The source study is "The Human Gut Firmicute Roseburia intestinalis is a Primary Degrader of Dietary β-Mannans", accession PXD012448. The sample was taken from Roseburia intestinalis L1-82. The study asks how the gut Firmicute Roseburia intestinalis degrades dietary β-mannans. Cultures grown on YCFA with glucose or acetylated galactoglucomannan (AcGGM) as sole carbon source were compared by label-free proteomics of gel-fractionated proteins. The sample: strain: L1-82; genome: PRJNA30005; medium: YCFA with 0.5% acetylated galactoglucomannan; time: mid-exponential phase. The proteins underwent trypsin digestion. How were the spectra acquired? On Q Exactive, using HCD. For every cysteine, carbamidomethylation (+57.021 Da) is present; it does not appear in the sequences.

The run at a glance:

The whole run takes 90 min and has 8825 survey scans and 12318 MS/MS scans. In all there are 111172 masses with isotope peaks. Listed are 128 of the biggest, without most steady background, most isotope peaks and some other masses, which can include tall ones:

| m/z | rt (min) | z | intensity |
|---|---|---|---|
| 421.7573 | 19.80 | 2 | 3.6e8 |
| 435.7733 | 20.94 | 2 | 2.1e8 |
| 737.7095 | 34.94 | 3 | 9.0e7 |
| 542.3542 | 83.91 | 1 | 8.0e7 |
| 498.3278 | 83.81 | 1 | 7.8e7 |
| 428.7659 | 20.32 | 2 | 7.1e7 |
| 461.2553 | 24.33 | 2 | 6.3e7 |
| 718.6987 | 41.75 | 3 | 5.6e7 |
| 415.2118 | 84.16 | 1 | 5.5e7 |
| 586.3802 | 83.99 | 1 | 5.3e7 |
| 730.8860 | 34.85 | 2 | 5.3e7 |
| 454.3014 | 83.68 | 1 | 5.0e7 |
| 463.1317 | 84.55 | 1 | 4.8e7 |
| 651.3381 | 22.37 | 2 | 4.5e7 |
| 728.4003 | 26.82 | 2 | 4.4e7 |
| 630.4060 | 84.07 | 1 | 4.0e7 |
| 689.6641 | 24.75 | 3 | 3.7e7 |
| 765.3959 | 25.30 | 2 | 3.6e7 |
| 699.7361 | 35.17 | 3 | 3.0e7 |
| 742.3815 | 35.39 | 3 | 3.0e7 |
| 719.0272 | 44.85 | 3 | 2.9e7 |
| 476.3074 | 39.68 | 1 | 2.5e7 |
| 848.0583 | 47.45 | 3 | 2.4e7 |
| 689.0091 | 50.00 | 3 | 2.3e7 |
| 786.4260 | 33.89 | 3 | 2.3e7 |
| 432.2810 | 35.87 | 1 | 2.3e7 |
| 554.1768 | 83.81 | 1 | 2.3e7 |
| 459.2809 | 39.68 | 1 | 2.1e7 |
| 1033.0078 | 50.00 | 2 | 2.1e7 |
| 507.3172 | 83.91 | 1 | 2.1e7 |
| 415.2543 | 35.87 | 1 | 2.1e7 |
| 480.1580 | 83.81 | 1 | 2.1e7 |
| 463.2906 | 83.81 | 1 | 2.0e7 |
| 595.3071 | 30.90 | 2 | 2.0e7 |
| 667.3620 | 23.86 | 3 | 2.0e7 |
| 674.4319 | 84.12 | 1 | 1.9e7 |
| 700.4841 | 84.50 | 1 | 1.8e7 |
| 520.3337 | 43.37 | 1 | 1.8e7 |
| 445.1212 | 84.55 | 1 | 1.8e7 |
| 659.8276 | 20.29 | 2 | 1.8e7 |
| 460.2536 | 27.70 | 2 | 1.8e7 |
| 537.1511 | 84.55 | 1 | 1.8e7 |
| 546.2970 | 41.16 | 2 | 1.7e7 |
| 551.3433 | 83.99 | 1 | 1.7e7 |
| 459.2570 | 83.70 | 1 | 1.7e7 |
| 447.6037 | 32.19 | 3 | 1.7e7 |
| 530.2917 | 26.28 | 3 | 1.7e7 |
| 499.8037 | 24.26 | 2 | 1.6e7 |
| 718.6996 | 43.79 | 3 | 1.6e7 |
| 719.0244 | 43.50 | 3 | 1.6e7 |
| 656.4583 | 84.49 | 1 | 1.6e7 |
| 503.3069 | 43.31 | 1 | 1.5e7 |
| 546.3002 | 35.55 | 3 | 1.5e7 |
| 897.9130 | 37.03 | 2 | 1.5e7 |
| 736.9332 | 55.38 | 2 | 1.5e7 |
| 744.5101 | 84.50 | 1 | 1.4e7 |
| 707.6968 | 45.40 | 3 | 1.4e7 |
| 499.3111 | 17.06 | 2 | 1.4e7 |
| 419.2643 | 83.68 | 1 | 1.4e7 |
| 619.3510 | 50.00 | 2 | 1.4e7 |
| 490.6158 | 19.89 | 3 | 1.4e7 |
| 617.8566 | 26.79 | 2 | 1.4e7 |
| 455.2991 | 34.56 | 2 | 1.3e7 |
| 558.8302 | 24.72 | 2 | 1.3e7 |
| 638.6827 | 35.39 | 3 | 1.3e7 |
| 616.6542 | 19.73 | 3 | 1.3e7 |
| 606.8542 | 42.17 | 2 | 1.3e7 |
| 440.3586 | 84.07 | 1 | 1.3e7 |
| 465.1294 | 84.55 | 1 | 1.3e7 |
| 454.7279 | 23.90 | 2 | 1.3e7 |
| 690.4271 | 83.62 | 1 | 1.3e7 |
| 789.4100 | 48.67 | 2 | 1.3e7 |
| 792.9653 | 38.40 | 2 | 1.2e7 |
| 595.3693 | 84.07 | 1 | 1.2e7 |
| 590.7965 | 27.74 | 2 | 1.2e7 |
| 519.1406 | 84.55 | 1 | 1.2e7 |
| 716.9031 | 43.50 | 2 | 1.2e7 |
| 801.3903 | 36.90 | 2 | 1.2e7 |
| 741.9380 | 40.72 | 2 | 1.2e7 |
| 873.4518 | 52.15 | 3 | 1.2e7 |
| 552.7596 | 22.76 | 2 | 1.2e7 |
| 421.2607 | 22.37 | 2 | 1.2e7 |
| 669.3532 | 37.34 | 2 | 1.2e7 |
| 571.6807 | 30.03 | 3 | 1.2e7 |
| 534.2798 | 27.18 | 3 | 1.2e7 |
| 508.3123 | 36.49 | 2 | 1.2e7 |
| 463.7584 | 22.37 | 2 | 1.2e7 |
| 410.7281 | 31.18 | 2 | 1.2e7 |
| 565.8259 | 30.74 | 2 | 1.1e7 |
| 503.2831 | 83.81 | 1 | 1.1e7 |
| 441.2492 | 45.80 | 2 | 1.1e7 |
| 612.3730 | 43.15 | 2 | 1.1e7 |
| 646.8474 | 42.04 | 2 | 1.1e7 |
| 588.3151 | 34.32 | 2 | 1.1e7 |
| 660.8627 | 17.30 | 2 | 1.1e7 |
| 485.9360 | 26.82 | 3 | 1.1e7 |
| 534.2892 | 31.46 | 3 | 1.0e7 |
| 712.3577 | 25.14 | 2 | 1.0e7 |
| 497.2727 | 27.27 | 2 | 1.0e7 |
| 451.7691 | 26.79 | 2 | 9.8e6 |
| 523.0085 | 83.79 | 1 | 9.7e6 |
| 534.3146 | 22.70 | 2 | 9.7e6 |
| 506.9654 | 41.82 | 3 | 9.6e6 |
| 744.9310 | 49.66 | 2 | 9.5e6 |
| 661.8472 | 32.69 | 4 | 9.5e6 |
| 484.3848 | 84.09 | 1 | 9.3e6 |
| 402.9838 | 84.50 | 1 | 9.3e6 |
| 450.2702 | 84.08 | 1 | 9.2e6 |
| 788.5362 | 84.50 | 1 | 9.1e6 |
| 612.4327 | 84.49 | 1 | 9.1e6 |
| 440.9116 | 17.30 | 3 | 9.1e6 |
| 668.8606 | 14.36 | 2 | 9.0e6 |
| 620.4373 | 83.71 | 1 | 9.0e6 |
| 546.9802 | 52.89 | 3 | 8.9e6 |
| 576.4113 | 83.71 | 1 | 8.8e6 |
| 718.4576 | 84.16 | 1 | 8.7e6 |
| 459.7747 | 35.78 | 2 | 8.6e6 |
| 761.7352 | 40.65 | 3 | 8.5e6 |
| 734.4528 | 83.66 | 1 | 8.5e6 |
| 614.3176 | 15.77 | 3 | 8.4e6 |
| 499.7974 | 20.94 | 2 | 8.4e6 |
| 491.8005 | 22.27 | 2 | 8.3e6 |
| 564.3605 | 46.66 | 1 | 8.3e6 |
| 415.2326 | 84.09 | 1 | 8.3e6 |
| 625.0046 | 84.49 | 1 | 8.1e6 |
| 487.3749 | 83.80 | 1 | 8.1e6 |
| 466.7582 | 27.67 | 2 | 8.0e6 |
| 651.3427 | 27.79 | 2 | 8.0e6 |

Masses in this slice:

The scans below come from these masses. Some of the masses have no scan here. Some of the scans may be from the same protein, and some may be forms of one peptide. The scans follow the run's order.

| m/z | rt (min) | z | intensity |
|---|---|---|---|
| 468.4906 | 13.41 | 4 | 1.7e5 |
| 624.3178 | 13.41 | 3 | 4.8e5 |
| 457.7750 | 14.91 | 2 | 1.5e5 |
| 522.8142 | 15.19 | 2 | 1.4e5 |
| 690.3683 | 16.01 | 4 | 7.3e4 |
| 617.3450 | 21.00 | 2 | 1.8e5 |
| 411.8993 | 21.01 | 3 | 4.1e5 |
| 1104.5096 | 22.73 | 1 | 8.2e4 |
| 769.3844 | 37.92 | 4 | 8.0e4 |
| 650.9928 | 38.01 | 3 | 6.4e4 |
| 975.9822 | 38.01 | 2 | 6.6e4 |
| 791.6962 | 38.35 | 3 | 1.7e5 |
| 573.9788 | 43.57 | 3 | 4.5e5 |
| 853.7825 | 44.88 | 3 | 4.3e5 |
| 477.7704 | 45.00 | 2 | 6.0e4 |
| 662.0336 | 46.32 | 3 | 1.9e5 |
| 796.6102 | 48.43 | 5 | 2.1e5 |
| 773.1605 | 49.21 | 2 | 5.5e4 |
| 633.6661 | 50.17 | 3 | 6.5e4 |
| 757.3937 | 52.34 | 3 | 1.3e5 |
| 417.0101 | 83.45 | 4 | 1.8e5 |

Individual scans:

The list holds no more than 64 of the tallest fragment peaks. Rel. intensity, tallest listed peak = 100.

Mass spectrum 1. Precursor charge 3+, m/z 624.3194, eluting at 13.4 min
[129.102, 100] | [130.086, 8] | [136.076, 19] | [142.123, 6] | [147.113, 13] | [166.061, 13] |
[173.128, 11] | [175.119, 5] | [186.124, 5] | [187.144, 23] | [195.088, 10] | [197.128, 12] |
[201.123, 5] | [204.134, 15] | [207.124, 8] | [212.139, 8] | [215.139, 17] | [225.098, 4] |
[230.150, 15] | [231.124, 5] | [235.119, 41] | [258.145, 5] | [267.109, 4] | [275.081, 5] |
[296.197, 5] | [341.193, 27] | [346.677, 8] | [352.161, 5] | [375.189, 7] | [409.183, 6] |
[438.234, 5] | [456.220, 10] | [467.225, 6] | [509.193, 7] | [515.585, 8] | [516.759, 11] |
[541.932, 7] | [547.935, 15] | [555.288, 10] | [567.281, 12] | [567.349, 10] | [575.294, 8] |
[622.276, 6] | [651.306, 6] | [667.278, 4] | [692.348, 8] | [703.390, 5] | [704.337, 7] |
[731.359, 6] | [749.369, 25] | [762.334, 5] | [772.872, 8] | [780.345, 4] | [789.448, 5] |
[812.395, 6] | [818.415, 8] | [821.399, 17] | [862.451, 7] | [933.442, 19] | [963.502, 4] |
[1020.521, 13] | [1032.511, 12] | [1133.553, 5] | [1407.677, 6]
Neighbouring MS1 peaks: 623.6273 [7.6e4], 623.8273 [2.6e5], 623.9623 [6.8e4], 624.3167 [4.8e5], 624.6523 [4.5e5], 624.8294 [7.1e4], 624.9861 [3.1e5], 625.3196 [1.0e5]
Annotated peaks:
- y1 +K, 147.11
- y2 +G, 204.13
- y3 +H, 341.19
- y4 +D, 456.22
- y5 +V, 555.29
- y6 +H, 692.35
- y6 2+, 346.68
- y7 +G, 749.37
- y7 2+, 375.19
- y8 +I, 862.45
- y9 +T, 963.50
- y10 +G, 1020.52
- y13 +CNI, 1407.68
- y13 2+, 704.34
- y14 2+ +H, 772.87
- y14 3+, 515.59
- y15 2+ +P, 821.40
- y15 3+, 547.94
- b2 +TK, 230.15
- y1-H2O, 129.10
- y1-NH3, 130.09
- y2-H2O, 186.12
- y7-H2O, 731.36
- y15-H2O 2+, 812.40
- b2-H2O, 212.14
- internal-HVD, 352.16
- internal-GHVD, 409.18
- internal-PHCN, 509.19
- internal-PHCNI, 622.28
Peptide: TKPHCNIGTIGHVDHGK [high]
Protein: Elongation factor Tu (tuf, C7GG86)

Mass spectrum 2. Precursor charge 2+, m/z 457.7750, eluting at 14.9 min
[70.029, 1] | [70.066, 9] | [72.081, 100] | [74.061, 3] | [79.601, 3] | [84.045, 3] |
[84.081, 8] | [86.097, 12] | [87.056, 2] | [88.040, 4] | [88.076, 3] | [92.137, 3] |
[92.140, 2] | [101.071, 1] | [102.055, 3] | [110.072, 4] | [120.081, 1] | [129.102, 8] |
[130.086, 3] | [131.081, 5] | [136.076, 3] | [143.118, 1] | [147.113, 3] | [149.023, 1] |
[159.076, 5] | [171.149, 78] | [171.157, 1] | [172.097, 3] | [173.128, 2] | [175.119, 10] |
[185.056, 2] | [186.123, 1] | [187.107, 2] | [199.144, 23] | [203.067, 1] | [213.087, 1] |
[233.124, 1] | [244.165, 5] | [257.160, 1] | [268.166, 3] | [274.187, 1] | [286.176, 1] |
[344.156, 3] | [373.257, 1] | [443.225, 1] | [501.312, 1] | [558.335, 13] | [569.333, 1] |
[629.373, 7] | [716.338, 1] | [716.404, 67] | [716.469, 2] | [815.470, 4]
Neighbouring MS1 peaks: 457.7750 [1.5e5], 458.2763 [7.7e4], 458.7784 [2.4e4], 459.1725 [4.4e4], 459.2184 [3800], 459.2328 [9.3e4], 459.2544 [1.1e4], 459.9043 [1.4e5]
Annotated peaks: nothing assigned
Peptide: unassigned

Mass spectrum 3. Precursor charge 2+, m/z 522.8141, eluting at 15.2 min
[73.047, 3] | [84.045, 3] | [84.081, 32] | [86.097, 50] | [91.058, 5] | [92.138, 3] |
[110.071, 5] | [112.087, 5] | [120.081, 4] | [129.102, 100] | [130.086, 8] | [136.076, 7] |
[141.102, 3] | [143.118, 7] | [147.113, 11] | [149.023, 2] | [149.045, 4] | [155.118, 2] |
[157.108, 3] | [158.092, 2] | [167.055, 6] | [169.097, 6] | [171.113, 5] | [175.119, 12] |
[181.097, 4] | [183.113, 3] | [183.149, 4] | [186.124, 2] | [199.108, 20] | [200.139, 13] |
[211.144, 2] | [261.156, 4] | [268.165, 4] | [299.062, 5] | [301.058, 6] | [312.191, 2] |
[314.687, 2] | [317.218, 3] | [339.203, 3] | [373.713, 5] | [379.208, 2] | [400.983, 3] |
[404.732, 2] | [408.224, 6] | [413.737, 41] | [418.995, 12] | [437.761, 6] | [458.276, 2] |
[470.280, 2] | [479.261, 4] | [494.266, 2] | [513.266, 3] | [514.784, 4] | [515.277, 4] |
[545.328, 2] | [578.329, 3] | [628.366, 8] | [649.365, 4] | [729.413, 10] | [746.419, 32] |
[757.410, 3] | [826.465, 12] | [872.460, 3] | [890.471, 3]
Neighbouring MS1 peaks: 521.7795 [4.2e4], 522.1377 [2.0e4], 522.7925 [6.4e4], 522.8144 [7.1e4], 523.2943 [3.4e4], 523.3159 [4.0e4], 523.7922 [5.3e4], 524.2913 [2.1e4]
Annotated peaks:
- y1 +K, 147.11
- y3 +GG, 261.16
- y4 +F, 408.22
- y5 +A, 479.26
- y6 +V, 578.33
- y7 +A, 649.37
- y8 +P, 746.42
- y8 2+, 373.71
- y9 2+ +K, 437.76
- b2 +VA, 171.11
- y1-H2O, 129.10
- y1-NH3, 130.09
- y2-H2O, 186.12
- a2, 143.12
- immonium K-NH3, 84.08
- immonium F, 120.08
Peptide: VAKPAVAFGGK [high]
Protein: Glucose-1-phosphate adenylyltransferase (glgC, C7G8C3)

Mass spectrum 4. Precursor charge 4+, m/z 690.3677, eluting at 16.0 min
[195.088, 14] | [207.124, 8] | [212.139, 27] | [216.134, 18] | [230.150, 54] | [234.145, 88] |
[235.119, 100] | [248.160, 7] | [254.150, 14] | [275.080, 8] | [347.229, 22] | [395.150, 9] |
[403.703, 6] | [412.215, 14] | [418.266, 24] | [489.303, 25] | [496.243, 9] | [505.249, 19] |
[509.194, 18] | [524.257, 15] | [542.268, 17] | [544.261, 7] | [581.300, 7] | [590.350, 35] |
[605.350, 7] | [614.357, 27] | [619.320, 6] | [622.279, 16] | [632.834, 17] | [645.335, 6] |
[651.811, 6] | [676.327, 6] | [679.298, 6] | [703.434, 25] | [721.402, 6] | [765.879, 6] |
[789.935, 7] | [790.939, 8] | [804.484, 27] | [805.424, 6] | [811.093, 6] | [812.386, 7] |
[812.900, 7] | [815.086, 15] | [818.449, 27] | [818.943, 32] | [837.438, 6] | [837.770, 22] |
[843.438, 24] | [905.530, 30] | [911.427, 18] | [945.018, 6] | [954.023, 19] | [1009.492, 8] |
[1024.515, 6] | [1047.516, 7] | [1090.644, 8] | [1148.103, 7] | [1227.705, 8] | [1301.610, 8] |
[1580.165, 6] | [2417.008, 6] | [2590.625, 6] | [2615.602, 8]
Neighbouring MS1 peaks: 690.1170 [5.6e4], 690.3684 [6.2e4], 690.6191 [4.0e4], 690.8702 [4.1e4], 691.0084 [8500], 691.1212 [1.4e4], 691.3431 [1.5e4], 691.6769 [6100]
Annotated peaks:
- y2 +SK, 234.15
- y3 +I, 347.23
- y4 +A, 418.27
- y5 +A, 489.30
- y6 +T, 590.35
- y7 +L, 703.43
- y8 +T, 804.48
- y9 +T, 905.53
- y11 +GK, 1090.64
- y12 +H, 1227.71
- y12 2+, 614.36
- y14 2+ +VD, 721.40
- y15 2+ +H, 789.94
- y16 2+ +G, 818.45
- y19 2+ +GTI, 954.02
- y23 3+, 811.09
- y24 3+ +P, 843.44
- y24 4+, 632.83
- b2 +TK, 230.15
- b9, 1009.49
- b9 2+, 505.25
- b14 2+, 765.88
- y2-H2O, 216.13
- y12-H2O 2+, 605.35
- y19-H2O 2+, 945.02
- b2-H2O, 212.14
- b9-H2O 2+, 496.24
- b11-H2O 2+, 581.30
- internal-GH, 195.09
- internal-PH-CO, 207.12
- internal-PH, 235.12
- internal-CN, 275.08
- internal-PHC, 395.15
- internal-PHCN, 509.19
- internal-PHCNI, 622.28
- internal-PHCNIG, 679.30
- y16 2+ 13C, 818.94
Peptide: TKPHCNIGTIGHVDHGKTTLTAAISK picked at isotope +1 [high]
Protein: Elongation factor Tu (tuf, C7GG86)

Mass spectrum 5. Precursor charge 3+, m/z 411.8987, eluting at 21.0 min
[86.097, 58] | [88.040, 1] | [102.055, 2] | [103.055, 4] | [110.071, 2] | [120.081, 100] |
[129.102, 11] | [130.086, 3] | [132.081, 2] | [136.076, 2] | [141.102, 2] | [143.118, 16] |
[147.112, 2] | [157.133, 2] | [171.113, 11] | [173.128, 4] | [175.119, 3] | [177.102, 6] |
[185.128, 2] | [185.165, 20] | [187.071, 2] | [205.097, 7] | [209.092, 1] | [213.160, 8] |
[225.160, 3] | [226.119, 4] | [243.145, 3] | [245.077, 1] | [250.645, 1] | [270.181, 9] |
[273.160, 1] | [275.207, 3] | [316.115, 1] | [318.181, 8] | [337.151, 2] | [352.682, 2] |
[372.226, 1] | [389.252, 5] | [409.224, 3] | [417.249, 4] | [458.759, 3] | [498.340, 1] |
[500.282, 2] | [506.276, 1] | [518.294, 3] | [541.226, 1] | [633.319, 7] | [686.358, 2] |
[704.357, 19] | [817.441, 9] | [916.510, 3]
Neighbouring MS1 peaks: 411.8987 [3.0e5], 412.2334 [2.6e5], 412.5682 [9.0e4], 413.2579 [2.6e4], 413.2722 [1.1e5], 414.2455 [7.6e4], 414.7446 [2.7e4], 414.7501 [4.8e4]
Annotated peaks:
- y1 +K, 147.11
- y2 +K, 275.21
- y3 +N, 389.25
- y4 +E, 518.29
- y5 +D, 633.32
- y6 +A, 704.36
- y6 2+, 352.68
- y7 +I, 817.44
- y7 2+, 409.22
- y8 +V, 916.51
- y8 2+, 458.76
- b2 +FG, 205.10
- b3 +I, 318.18
- b4 +V, 417.25
- y1-H2O, 129.10
- y1-NH3, 130.09
- y3-NH3, 372.23
- y4-H2O, 500.28
- y4-H2O 2+, 250.65
- a2, 177.10
- internal-GI-CO, 143.12
- internal-IA-CO, 157.13
- internal-GI, 171.11
- internal-IA, 185.13
- internal-IV-CO, 185.17
- internal-AD, 187.07
- internal-IV, 213.16
- internal-NK, 243.15
- internal-DE, 245.08
- internal-GIV, 270.18
- internal-ADE, 316.12
- immonium L/I, 86.10
- immonium D, 88.04
- immonium E, 102.06
- immonium F, 120.08
Peptide: FGIVIADENKK [high]
Protein: Glucose-1-phosphate adenylyltransferase (glgC, C7G8C3)

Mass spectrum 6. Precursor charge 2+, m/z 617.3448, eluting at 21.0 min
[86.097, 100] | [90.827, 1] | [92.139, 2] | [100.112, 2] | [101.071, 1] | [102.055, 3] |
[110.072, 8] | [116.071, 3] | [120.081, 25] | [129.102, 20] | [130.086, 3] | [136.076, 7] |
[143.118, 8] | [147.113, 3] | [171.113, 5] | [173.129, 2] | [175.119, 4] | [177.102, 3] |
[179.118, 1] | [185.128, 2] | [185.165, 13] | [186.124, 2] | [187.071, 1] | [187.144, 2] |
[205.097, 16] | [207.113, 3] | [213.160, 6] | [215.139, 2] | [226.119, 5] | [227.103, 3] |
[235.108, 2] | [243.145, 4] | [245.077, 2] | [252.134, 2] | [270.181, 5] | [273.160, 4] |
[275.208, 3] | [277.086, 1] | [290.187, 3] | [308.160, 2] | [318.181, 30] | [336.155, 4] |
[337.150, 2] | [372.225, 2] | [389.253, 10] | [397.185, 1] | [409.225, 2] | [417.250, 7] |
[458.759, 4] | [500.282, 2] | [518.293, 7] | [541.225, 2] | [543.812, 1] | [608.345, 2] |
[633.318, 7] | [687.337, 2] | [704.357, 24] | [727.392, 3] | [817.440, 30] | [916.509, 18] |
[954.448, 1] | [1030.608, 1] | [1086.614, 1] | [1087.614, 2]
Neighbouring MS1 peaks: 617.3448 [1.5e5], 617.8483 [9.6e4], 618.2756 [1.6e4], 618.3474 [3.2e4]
The same neutral mass as scan 5, at another charge and at about the same time. Shared peaks include that scan's y3, y4, y5, y6, y7, y7 2+, y8 and y8 2+.
Annotated peaks:
- y1 +K, 147.11
- y2 +K, 275.21
- y3 +N, 389.25
- y4 +E, 518.29
- y5 +D, 633.32
- y6 +A, 704.36
- y7 +I, 817.44
- y7 2+, 409.23
- y8 +V, 916.51
- y8 2+, 458.76
- y10 +GI, 1086.61
- y10 2+, 543.81
- b2 +FG, 205.10
- b3 +I, 318.18
- b4 +V, 417.25
- y1-H2O, 129.10
- y1-NH3, 130.09
- y3-NH3, 372.23
- y4-H2O, 500.28
- y5-H2O 2+, 308.16
- y6-NH3, 687.34
- a2, 177.10
- a3, 290.19
- precursor-H2O 2+, 608.35
- internal-GI-CO, 143.12
- internal-GI, 171.11
- internal-IA, 185.13
- internal-IV-CO, 185.17
- internal-AD, 187.07
- internal-IV, 213.16
- internal-NK, 243.15
- internal-DE, 245.08
- internal-GIV, 270.18
- immonium L/I, 86.10
- immonium E, 102.06
- immonium F, 120.08
Peptide: FGIVIADENKK [high]
Protein: Glucose-1-phosphate adenylyltransferase (glgC, C7G8C3)

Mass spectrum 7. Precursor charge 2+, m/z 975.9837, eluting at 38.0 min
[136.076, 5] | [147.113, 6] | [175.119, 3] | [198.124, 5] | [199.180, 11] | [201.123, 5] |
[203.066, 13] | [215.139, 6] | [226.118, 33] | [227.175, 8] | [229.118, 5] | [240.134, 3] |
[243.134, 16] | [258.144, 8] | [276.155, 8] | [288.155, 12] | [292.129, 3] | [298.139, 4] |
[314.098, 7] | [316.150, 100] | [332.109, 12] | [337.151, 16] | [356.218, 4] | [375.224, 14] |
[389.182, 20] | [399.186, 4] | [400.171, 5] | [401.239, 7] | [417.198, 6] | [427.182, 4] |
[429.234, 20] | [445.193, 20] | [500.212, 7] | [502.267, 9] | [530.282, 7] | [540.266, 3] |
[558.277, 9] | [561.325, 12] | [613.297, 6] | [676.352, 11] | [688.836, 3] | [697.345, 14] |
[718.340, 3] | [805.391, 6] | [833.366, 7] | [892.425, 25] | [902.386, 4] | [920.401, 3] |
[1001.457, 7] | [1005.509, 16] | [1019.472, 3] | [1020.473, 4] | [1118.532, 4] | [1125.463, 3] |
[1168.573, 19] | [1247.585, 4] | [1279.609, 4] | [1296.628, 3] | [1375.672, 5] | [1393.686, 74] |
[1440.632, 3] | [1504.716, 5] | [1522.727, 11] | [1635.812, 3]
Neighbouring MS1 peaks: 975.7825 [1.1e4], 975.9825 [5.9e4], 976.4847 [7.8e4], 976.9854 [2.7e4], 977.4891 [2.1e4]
Annotated peaks:
- y1 +K, 147.11
- y2 +E, 276.16
- y3 +V, 375.22
- y5 +SV, 561.33
- y6 +D, 676.35
- y7 +E, 805.39
- y8 +S, 892.43
- y9 +L, 1005.51
- y10 +Y, 1168.57
- y11 +Q, 1296.63
- y12 +P, 1393.69
- y12 2+, 697.35
- y13 +E, 1522.73
- y14 +I, 1635.81
- b2 +SD, 203.07
- b3 +I, 316.15
- b4 +I, 429.23
- b5 +E, 558.28
- y2-H2O, 258.14
- y11-NH3, 1279.61
- y12-H2O, 1375.67
- y12-NH3 2+, 688.84
- y13-H2O, 1504.72
- b3-H2O, 298.14
- b5-H2O, 540.27
- a3, 288.16
- a4, 401.24
- a5, 530.28
- internal-PQ-CO, 198.12
- internal-II-CO, 199.18
- internal-LS, 201.12
- internal-IE-CO, 215.14
- internal-PQ, 226.12
- internal-II, 227.18
- internal-DI, 229.12
- internal-IE, 243.13
- internal-QY, 292.13
- internal-SED-H2O, 314.10
- internal-SED, 332.11
- internal-IIE, 356.22
- internal-PQY, 389.18
- internal-LSED, 445.19
- internal-PQYL, 502.27
- internal-PQYLSE, 718.34
- immonium Y, 136.08
Peptide: SDIIEPQYLSEDSVVEK [high]
Protein: Glucose-1-phosphate adenylyltransferase (glgC, C7G8C3)

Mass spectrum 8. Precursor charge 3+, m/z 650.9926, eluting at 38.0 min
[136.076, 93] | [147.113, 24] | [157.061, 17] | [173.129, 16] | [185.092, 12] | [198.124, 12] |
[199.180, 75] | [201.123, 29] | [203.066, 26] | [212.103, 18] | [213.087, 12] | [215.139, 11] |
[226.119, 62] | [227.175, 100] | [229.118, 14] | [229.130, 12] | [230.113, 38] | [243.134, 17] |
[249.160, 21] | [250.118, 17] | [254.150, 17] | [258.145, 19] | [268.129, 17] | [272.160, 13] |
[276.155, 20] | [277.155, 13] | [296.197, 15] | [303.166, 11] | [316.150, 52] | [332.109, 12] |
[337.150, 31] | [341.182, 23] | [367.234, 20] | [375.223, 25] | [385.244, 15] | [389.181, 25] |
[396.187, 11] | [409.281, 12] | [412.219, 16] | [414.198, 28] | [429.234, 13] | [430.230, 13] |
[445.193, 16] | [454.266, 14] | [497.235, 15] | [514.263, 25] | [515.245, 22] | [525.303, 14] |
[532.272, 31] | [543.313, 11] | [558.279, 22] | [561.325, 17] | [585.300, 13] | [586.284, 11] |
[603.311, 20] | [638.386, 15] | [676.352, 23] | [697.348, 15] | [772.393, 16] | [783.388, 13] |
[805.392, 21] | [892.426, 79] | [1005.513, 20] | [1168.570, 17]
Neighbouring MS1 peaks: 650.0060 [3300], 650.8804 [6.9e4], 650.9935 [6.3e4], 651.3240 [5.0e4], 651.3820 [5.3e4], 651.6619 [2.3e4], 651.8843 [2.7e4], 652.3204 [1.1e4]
Same neutral mass as scan 7, at another charge and at about the same time. Recurring here: scan 7's y3, y5, y6, y7, y8, y9, y10 and y12 2+.
Annotated peaks:
- y1 +K, 147.11
- y2 +E, 276.16
- y3 +V, 375.22
- y5 +SV, 561.33
- y6 +D, 676.35
- y7 +E, 805.39
- y8 +S, 892.43
- y9 +L, 1005.51
- y10 +Y, 1168.57
- y12 2+ +PQ, 697.35
- b2 +SD, 203.07
- b3 +I, 316.15
- b4 +I, 429.23
- b5 +E, 558.28
- b7 +PQ, 783.39
- y2-H2O, 258.15
- y5-H2O, 543.31
- y5-H2O 2+, 272.16
- internal-SED, 332.11
- internal-PQY, 389.18
- internal-LSED, 445.19
- immonium Y, 136.08
Peptide: SDIIEPQYLSEDSVVEK [high]
Protein: Glucose-1-phosphate adenylyltransferase (glgC, C7G8C3)

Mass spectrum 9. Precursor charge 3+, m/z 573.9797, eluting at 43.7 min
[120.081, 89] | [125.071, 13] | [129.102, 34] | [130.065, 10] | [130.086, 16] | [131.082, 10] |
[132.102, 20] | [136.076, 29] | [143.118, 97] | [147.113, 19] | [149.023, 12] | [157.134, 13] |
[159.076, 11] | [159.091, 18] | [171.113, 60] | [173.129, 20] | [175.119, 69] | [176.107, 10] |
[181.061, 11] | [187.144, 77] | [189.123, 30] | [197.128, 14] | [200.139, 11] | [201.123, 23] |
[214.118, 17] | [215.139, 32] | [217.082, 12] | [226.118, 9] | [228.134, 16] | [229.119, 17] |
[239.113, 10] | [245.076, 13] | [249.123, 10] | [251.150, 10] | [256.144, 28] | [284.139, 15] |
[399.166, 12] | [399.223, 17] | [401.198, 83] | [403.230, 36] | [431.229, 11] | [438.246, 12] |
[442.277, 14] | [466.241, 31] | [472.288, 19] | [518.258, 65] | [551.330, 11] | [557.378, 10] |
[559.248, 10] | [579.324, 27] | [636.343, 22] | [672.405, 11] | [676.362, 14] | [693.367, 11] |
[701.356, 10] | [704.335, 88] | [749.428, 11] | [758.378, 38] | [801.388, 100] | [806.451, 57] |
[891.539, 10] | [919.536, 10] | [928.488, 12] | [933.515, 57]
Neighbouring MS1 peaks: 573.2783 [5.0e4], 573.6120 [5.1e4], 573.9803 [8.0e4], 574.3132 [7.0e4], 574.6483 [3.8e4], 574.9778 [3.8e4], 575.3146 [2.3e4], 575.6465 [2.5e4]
Annotated peaks:
- y1 +R, 175.12
- y3 +LD, 403.23
- y4 +D, 518.26
- y5 +W, 704.34
- y6 +P, 801.39
- y6 2+, 401.20
- b2 +LN, 228.13
- b4 +TH, 466.24
- b5 +I, 579.32
- b6 +G, 636.34
- b7 +I, 749.43
- b8 +G, 806.45
- b9 +I, 919.54
- a2, 200.14
- a4, 438.25
- a5, 551.33
- a9, 891.54
- internal-PWD, 399.17
- immonium W, 159.09
Peptide: LNTHIGIGIPWDLDR [high]
Protein: Glucose-1-phosphate adenylyltransferase (glgC, C7G8C3)

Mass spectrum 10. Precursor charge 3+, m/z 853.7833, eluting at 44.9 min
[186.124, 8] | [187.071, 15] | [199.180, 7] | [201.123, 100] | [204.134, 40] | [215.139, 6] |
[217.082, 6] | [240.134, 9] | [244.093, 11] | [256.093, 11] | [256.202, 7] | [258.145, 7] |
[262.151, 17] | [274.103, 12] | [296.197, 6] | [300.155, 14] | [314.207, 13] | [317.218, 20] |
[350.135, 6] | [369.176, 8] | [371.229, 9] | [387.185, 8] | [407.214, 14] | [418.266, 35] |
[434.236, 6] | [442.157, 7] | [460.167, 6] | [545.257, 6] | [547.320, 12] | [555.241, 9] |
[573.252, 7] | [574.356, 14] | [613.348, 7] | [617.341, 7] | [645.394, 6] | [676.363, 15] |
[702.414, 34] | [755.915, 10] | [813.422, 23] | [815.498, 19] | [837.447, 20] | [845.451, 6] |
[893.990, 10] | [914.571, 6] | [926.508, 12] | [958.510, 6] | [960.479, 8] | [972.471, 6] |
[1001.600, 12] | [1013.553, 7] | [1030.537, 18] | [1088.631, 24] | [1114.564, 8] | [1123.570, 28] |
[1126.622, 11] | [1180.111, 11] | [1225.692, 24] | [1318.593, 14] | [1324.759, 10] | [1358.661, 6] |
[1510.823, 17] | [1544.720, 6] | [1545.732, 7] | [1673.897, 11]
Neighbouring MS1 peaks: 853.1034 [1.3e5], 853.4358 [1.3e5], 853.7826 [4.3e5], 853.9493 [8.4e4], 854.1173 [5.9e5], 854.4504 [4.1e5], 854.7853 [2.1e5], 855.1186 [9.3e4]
Annotated peaks:
- y2 +GK, 204.13
- y3 +I, 317.22
- y4 +T, 418.27
- y6 +GV, 574.36
- y7 +A, 645.39
- y8 +G, 702.41
- y9 +I, 815.50
- y10 +V, 914.57
- y11 +S, 1001.60
- y12 +S, 1088.63
- y13 +H, 1225.69
- y13 2+, 613.35
- y14 +V, 1324.76
- y16 +GE, 1510.82
- y16 2+, 755.92
- y17 +Y, 1673.90
- y17 2+, 837.45
- y18 2+ +I, 893.99
- y19 2+ +E, 958.51
- y21 2+ +GS, 1030.54
- y23 2+ +GE, 1123.57
- y24 2+ +I, 1180.11
- b2 +SI, 201.12
- b3 +I, 314.21
- b4 +G, 371.23
- y2-H2O, 186.12
- y23-H2O 2+, 1114.56
- b3-H2O, 296.20
- internal-GE, 187.07
- internal-TI, 215.14
- internal-SE, 217.08
- internal-GVT-H2O, 240.13
- internal-GEG, 244.09
- internal-EGS-H2O, 256.09
- internal-GVT, 258.15
- internal-EGS, 274.10
- internal-IGE, 300.16
- internal-YGE, 350.14
- internal-GSEI, 387.19
Peptide: SIIGEGSEIYGEVHSSVIGAGVTIGK [high]
Protein: Glucose-1-phosphate adenylyltransferase (glgC, C7G8C3)

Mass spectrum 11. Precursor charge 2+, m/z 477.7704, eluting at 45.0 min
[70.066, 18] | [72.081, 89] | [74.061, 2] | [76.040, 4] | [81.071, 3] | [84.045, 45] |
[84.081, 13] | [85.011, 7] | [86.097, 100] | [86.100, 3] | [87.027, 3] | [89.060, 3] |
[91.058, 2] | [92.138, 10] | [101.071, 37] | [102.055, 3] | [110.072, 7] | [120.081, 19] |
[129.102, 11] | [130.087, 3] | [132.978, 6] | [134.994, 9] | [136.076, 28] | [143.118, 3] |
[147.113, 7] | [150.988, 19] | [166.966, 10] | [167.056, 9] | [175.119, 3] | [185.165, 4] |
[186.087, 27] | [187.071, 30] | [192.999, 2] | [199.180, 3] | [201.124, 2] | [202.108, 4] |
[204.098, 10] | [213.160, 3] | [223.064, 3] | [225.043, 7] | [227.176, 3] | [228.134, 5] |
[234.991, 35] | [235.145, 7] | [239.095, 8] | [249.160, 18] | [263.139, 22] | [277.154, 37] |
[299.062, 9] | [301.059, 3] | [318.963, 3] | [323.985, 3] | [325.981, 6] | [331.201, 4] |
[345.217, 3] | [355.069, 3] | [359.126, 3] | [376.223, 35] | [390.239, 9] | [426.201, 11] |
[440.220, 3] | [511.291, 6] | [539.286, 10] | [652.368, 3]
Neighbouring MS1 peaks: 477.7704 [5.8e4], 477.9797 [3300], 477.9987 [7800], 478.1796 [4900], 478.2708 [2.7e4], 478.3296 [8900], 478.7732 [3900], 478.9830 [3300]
Annotated peaks:
- y1 +G, 76.04
- y2 +Q, 204.10
- b2 +IY, 277.15
- b3 +V, 376.22
- b4 +Y, 539.29
- b5 +L, 652.37
- y2-H2O, 186.09
- y2-NH3, 187.07
- a2, 249.16
- a4, 511.29
- internal-LV-CO, 185.17
- internal-LV, 213.16
- internal-VQ, 228.13
- internal-YV-CO, 235.15
- internal-YV, 263.14
- internal-YVY, 426.20
- immonium V, 72.08
- immonium Q-NH3, 84.05
- immonium L/I, 86.10
- immonium Q, 101.07
- immonium Y, 136.08
Peptide: IYVYLVQG [high]
Protein: Bacterial group 2 Ig-like protein (ROSINTL182_06747, C7GA29)

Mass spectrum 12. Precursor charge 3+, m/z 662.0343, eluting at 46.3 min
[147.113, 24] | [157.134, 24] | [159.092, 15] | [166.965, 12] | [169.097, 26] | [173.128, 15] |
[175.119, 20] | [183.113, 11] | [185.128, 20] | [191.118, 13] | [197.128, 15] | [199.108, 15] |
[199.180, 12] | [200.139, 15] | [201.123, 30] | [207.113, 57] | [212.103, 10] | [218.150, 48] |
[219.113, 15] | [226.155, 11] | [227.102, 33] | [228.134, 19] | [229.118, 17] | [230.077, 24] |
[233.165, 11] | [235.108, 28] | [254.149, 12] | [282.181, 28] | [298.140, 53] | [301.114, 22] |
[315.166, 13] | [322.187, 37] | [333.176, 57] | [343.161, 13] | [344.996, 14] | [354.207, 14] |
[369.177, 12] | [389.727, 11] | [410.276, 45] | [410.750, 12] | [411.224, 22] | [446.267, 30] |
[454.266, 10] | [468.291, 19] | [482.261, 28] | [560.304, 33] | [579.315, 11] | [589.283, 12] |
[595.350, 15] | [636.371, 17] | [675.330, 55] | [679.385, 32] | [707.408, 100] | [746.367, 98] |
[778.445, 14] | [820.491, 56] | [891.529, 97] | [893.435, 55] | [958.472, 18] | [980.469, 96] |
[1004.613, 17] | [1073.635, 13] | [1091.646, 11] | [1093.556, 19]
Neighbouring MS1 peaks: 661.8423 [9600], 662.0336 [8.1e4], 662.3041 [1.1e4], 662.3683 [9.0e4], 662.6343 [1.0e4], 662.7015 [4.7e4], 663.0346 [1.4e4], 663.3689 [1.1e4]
Annotated peaks:
- y1 +K, 147.11
- y2 +A, 218.15
- y3 +D, 333.18
- y5 +NI, 560.30
- y6 +D, 675.33
- y7 +A, 746.37
- y8 +F, 893.44
- y9 +S, 980.47
- y10 +L, 1093.56
- b2 +KP, 226.16
- b4 +AL, 410.28
- b6 +PE, 636.37
- b7 +A, 707.41
- b7 2+, 354.21
- b8 +L, 820.49
- b8 2+, 410.75
- b9 +A, 891.53
- b10 +L, 1004.61
- b11 +S, 1091.65
- y2-H2O, 200.14
- y2-NH3, 201.12
- y3-H2O, 315.17
- b4-NH3 2+, 197.13
- b11-H2O, 1073.64
- internal-AL-CO, 157.13
- internal-PA, 169.10
- internal-AL, 185.13
- internal-FA-CO, 191.12
- internal-PE-CO, 199.11
- internal-SF-CO, 207.11
- internal-FA, 219.11
- internal-PE, 227.10
- internal-NI, 228.13
- internal-ID, 229.12
- internal-DN, 230.08
- internal-SF, 235.11
- internal-PAL, 282.18
- internal-PEA, 298.14
- internal-ADN, 301.11
- internal-DNI, 343.16
- internal-ALPE, 411.22
- internal-PEALA, 482.26
- internal-PALPEA, 579.32
Peptide: KPALPEALALSFADNIDAK [high]
Protein: 3'-5' exoribonuclease YhaM (yhaM, C7GG54)

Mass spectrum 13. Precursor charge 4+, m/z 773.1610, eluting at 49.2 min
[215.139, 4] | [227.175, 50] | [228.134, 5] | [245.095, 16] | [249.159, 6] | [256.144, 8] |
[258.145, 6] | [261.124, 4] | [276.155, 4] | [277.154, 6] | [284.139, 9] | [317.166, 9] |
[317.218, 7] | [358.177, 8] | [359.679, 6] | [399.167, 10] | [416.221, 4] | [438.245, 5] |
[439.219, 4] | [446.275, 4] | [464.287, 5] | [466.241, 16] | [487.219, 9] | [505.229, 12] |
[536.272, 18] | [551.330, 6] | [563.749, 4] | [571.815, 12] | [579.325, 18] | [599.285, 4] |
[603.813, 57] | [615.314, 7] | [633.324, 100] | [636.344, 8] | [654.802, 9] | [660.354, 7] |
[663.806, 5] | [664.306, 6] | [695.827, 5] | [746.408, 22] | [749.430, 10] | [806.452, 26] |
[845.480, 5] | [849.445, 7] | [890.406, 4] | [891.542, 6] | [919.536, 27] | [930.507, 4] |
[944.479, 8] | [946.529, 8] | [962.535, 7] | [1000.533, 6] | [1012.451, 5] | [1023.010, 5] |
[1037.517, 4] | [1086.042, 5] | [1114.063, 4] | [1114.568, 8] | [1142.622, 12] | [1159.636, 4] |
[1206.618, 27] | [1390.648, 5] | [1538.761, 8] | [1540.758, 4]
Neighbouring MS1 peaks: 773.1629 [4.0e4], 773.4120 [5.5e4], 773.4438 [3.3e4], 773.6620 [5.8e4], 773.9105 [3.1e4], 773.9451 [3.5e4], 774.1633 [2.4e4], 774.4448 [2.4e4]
Relative to scan 9, the neutral mass is about 1369.70 Da heavier. Shared peaks include that scan's b2, b4, b5, b6, b7, b8 and b9. Shifted by that mass, divided by the ion's charge: that scan's y6 2+ to 1086.04 (y19 2+ here).
Annotated peaks:
- y2 +EK, 276.16
- y3 +Y, 439.22
- y4 +P, 536.27
- y5 +P, 633.32
- y5 2+, 317.17
- y6 +L, 746.41
- y7 +V, 845.48
- y8 +T, 946.53
- y11 +GGV, 1159.64
- y17 2+, 944.48
- y18 2+ +W, 1037.52
- y19 2+ +P, 1086.04
- b2 +LN, 228.13
- b4 +TH, 466.24
- b5 +I, 579.33
- b6 +G, 636.34
- b7 +I, 749.43
- b8 +G, 806.45
- b9 +I, 919.54
- b19 2+, 1023.01
- y2-H2O, 258.15
- y5-H2O, 615.31
- b21-H2O 2+, 1114.06
- b21-NH3 2+, 1114.57
- a4, 438.25
- a5, 551.33
- a9, 891.54
- internal-PW-CO, 256.14
- internal-PY, 261.12
- internal-PW, 284.14
- internal-PPY, 358.18
- internal-PWD, 399.17
- internal-PPYE, 487.22
Peptide: LNTHIGIGIPWDLDRNN[Deamidated]GGVTVLPPYEK [fairly high]; LNTHIGIGIPWDLDRN[Deamidated]NGGVTVLPPYEK [very low]
Positional isomers that this scan does not fully resolve.
Protein: Glucose-1-phosphate adenylyltransferase (glgC, C7G8C3)

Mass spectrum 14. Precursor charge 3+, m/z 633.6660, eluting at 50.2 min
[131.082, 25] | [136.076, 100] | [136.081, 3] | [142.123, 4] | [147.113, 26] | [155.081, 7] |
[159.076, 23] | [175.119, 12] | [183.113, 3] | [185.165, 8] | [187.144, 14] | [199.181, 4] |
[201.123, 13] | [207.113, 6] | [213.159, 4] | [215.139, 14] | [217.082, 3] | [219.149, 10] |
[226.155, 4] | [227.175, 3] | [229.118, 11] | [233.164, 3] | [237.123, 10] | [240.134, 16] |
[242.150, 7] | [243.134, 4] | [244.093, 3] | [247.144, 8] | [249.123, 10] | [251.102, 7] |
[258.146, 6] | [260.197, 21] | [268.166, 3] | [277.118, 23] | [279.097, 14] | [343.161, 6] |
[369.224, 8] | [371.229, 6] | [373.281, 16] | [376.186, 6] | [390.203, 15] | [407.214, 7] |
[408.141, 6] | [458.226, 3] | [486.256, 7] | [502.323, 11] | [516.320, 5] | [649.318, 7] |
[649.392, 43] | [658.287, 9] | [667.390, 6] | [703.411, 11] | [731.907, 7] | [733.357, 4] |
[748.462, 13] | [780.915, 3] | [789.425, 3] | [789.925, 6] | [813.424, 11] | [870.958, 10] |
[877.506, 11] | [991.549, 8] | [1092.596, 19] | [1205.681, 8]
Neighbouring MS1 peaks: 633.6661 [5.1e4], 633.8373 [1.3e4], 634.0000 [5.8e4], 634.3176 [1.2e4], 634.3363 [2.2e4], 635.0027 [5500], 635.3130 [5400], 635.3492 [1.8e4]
Annotated peaks:
- y1 +K, 147.11
- y2 +L, 260.20
- y3 +L, 373.28
- y3 2+, 187.14
- y4 +E, 502.32
- y5 +F, 649.39
- y6 +V, 748.46
- y7 +E, 877.51
- y8 +N, 991.55
- y9 +T, 1092.60
- y10 +L, 1205.68
- y11 2+ +K, 667.39
- y12 2+ +E, 731.91
- y13 2+ +D, 789.43
- y14 2+ +Y, 870.96
- b2 +GT, 159.08
- y13-NH3 2+, 780.92
- a2, 131.08
- internal-LL-CO, 199.18
- internal-EV-CO, 201.12
- internal-LT, 215.14
- internal-VF-CO, 219.15
- internal-LL, 227.18
- internal-EV, 229.12
- internal-EK-H2O, 240.13
- internal-EL, 243.13
- internal-NE, 244.09
- internal-VF, 247.14
- internal-FE-CO, 249.12
- internal-YD-CO, 251.10
- internal-EK, 258.15
- internal-FE, 277.12
- internal-YD, 279.10
- internal-NEV, 343.16
- internal-EKL, 371.23
- internal-EVF, 376.19
- internal-FEL, 390.20
- internal-YDE, 408.14
- internal-LTNE, 458.23
- internal-DEKL, 486.26
- immonium Y, 136.08
Peptide: GTYDEKLTNEVFELLK [high]
Protein: Bacterial group 2 Ig-like protein (ROSINTL182_06747, C7GA29)

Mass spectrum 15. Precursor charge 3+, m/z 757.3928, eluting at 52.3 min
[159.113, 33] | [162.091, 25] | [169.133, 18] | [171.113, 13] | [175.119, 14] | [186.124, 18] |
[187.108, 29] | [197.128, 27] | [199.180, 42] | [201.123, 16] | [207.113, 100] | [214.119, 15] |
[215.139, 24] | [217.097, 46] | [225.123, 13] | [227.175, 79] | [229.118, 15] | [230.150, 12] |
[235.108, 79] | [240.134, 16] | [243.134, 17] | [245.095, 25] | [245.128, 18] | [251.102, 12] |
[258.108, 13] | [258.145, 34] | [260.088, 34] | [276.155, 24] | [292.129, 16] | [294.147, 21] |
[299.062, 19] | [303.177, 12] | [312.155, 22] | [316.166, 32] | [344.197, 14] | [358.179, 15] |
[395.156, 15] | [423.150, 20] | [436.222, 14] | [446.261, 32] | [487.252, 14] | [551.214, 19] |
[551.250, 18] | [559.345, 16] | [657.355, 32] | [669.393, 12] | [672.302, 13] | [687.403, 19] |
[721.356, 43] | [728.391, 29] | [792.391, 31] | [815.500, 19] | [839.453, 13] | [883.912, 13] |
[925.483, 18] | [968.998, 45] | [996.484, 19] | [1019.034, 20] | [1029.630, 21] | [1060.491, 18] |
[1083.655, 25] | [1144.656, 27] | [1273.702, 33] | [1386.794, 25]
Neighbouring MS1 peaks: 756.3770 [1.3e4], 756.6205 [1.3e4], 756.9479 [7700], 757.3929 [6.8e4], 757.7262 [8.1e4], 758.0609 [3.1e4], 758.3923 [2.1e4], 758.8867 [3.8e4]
Annotated peaks: nothing assigned
Peptide: none found

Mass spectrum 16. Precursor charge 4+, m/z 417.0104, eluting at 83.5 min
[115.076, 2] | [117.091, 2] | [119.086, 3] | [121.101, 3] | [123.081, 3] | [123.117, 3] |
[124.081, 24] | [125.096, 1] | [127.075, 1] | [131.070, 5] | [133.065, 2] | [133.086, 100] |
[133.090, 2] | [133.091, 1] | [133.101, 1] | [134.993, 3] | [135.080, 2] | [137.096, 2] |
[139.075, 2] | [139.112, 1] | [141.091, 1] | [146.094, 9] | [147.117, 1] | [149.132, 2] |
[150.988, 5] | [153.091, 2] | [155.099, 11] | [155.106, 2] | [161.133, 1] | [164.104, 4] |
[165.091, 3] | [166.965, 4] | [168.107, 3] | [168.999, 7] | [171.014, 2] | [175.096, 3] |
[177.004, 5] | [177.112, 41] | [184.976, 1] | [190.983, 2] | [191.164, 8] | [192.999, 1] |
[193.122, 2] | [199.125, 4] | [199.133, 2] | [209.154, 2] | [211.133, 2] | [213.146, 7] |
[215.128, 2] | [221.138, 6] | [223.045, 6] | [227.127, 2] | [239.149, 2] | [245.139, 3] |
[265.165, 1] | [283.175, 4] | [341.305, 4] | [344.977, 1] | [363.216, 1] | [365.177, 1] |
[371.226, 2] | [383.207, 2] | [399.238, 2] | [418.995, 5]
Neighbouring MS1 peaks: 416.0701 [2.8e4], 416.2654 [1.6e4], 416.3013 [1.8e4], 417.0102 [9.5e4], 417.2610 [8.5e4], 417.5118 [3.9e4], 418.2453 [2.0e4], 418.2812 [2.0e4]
Annotated peaks: nothing assigned
Peptide: no reliable match

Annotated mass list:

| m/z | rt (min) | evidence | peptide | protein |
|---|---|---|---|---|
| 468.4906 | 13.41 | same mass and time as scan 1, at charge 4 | TKPHCNIGTIGHVDHGK | tuf |
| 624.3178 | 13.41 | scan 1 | TKPHCNIGTIGHVDHGK | tuf |
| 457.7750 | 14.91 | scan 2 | unlabelled | - |
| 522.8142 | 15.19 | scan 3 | VAKPAVAFGGK | glgC |
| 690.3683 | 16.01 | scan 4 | TKPHCNIGTIGHVDHGKTTLTAAISK picked at isotope +1 | tuf |
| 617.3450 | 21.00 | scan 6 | FGIVIADENKK | glgC |
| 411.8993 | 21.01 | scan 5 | FGIVIADENKK | glgC |
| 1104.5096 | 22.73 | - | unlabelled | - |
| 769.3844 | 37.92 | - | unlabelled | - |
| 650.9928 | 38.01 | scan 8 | SDIIEPQYLSEDSVVEK | glgC |
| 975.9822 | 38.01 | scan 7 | SDIIEPQYLSEDSVVEK | glgC |
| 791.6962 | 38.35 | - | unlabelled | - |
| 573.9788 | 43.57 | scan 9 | LNTHIGIGIPWDLDR | glgC |
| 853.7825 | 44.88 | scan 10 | SIIGEGSEIYGEVHSSVIGAGVTIGK | glgC |
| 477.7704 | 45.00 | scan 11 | IYVYLVQG | Bacterial group 2 Ig-like protein (C7GA29) |
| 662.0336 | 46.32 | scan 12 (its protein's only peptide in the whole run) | KPALPEALALSFADNIDAK | yhaM (rests on one peptide) |
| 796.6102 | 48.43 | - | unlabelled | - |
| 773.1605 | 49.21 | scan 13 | LNTHIGIGIPWDLDRNN[Deamidated]GGVTVLPPYEK (site uncertain) | glgC |
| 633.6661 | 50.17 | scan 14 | GTYDEKLTNEVFELLK | Bacterial group 2 Ig-like protein (C7GA29) |
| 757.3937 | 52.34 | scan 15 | unlabelled | - |
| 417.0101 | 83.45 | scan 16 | unlabelled | - |

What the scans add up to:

- Scans 1 and 4: 2 peptides of Elongation factor Tu (tuf, C7GG86). These scans cover residues 9-34 of its 395 residues.
- Scans 3, 5, 6, 7, 8, 9, 10 and 13: 6 peptides of Glucose-1-phosphate adenylyltransferase (glgC, C7G8C3). These scans cover residues 29-39, 69-96, 167-177 and 280-322 of its 427 residues.
- Scans 11 and 14: 2 peptides of Bacterial group 2 Ig-like protein (ROSINTL182_06747, C7GA29). These scans cover residues 473-488 and 602-609 of its 609 residues.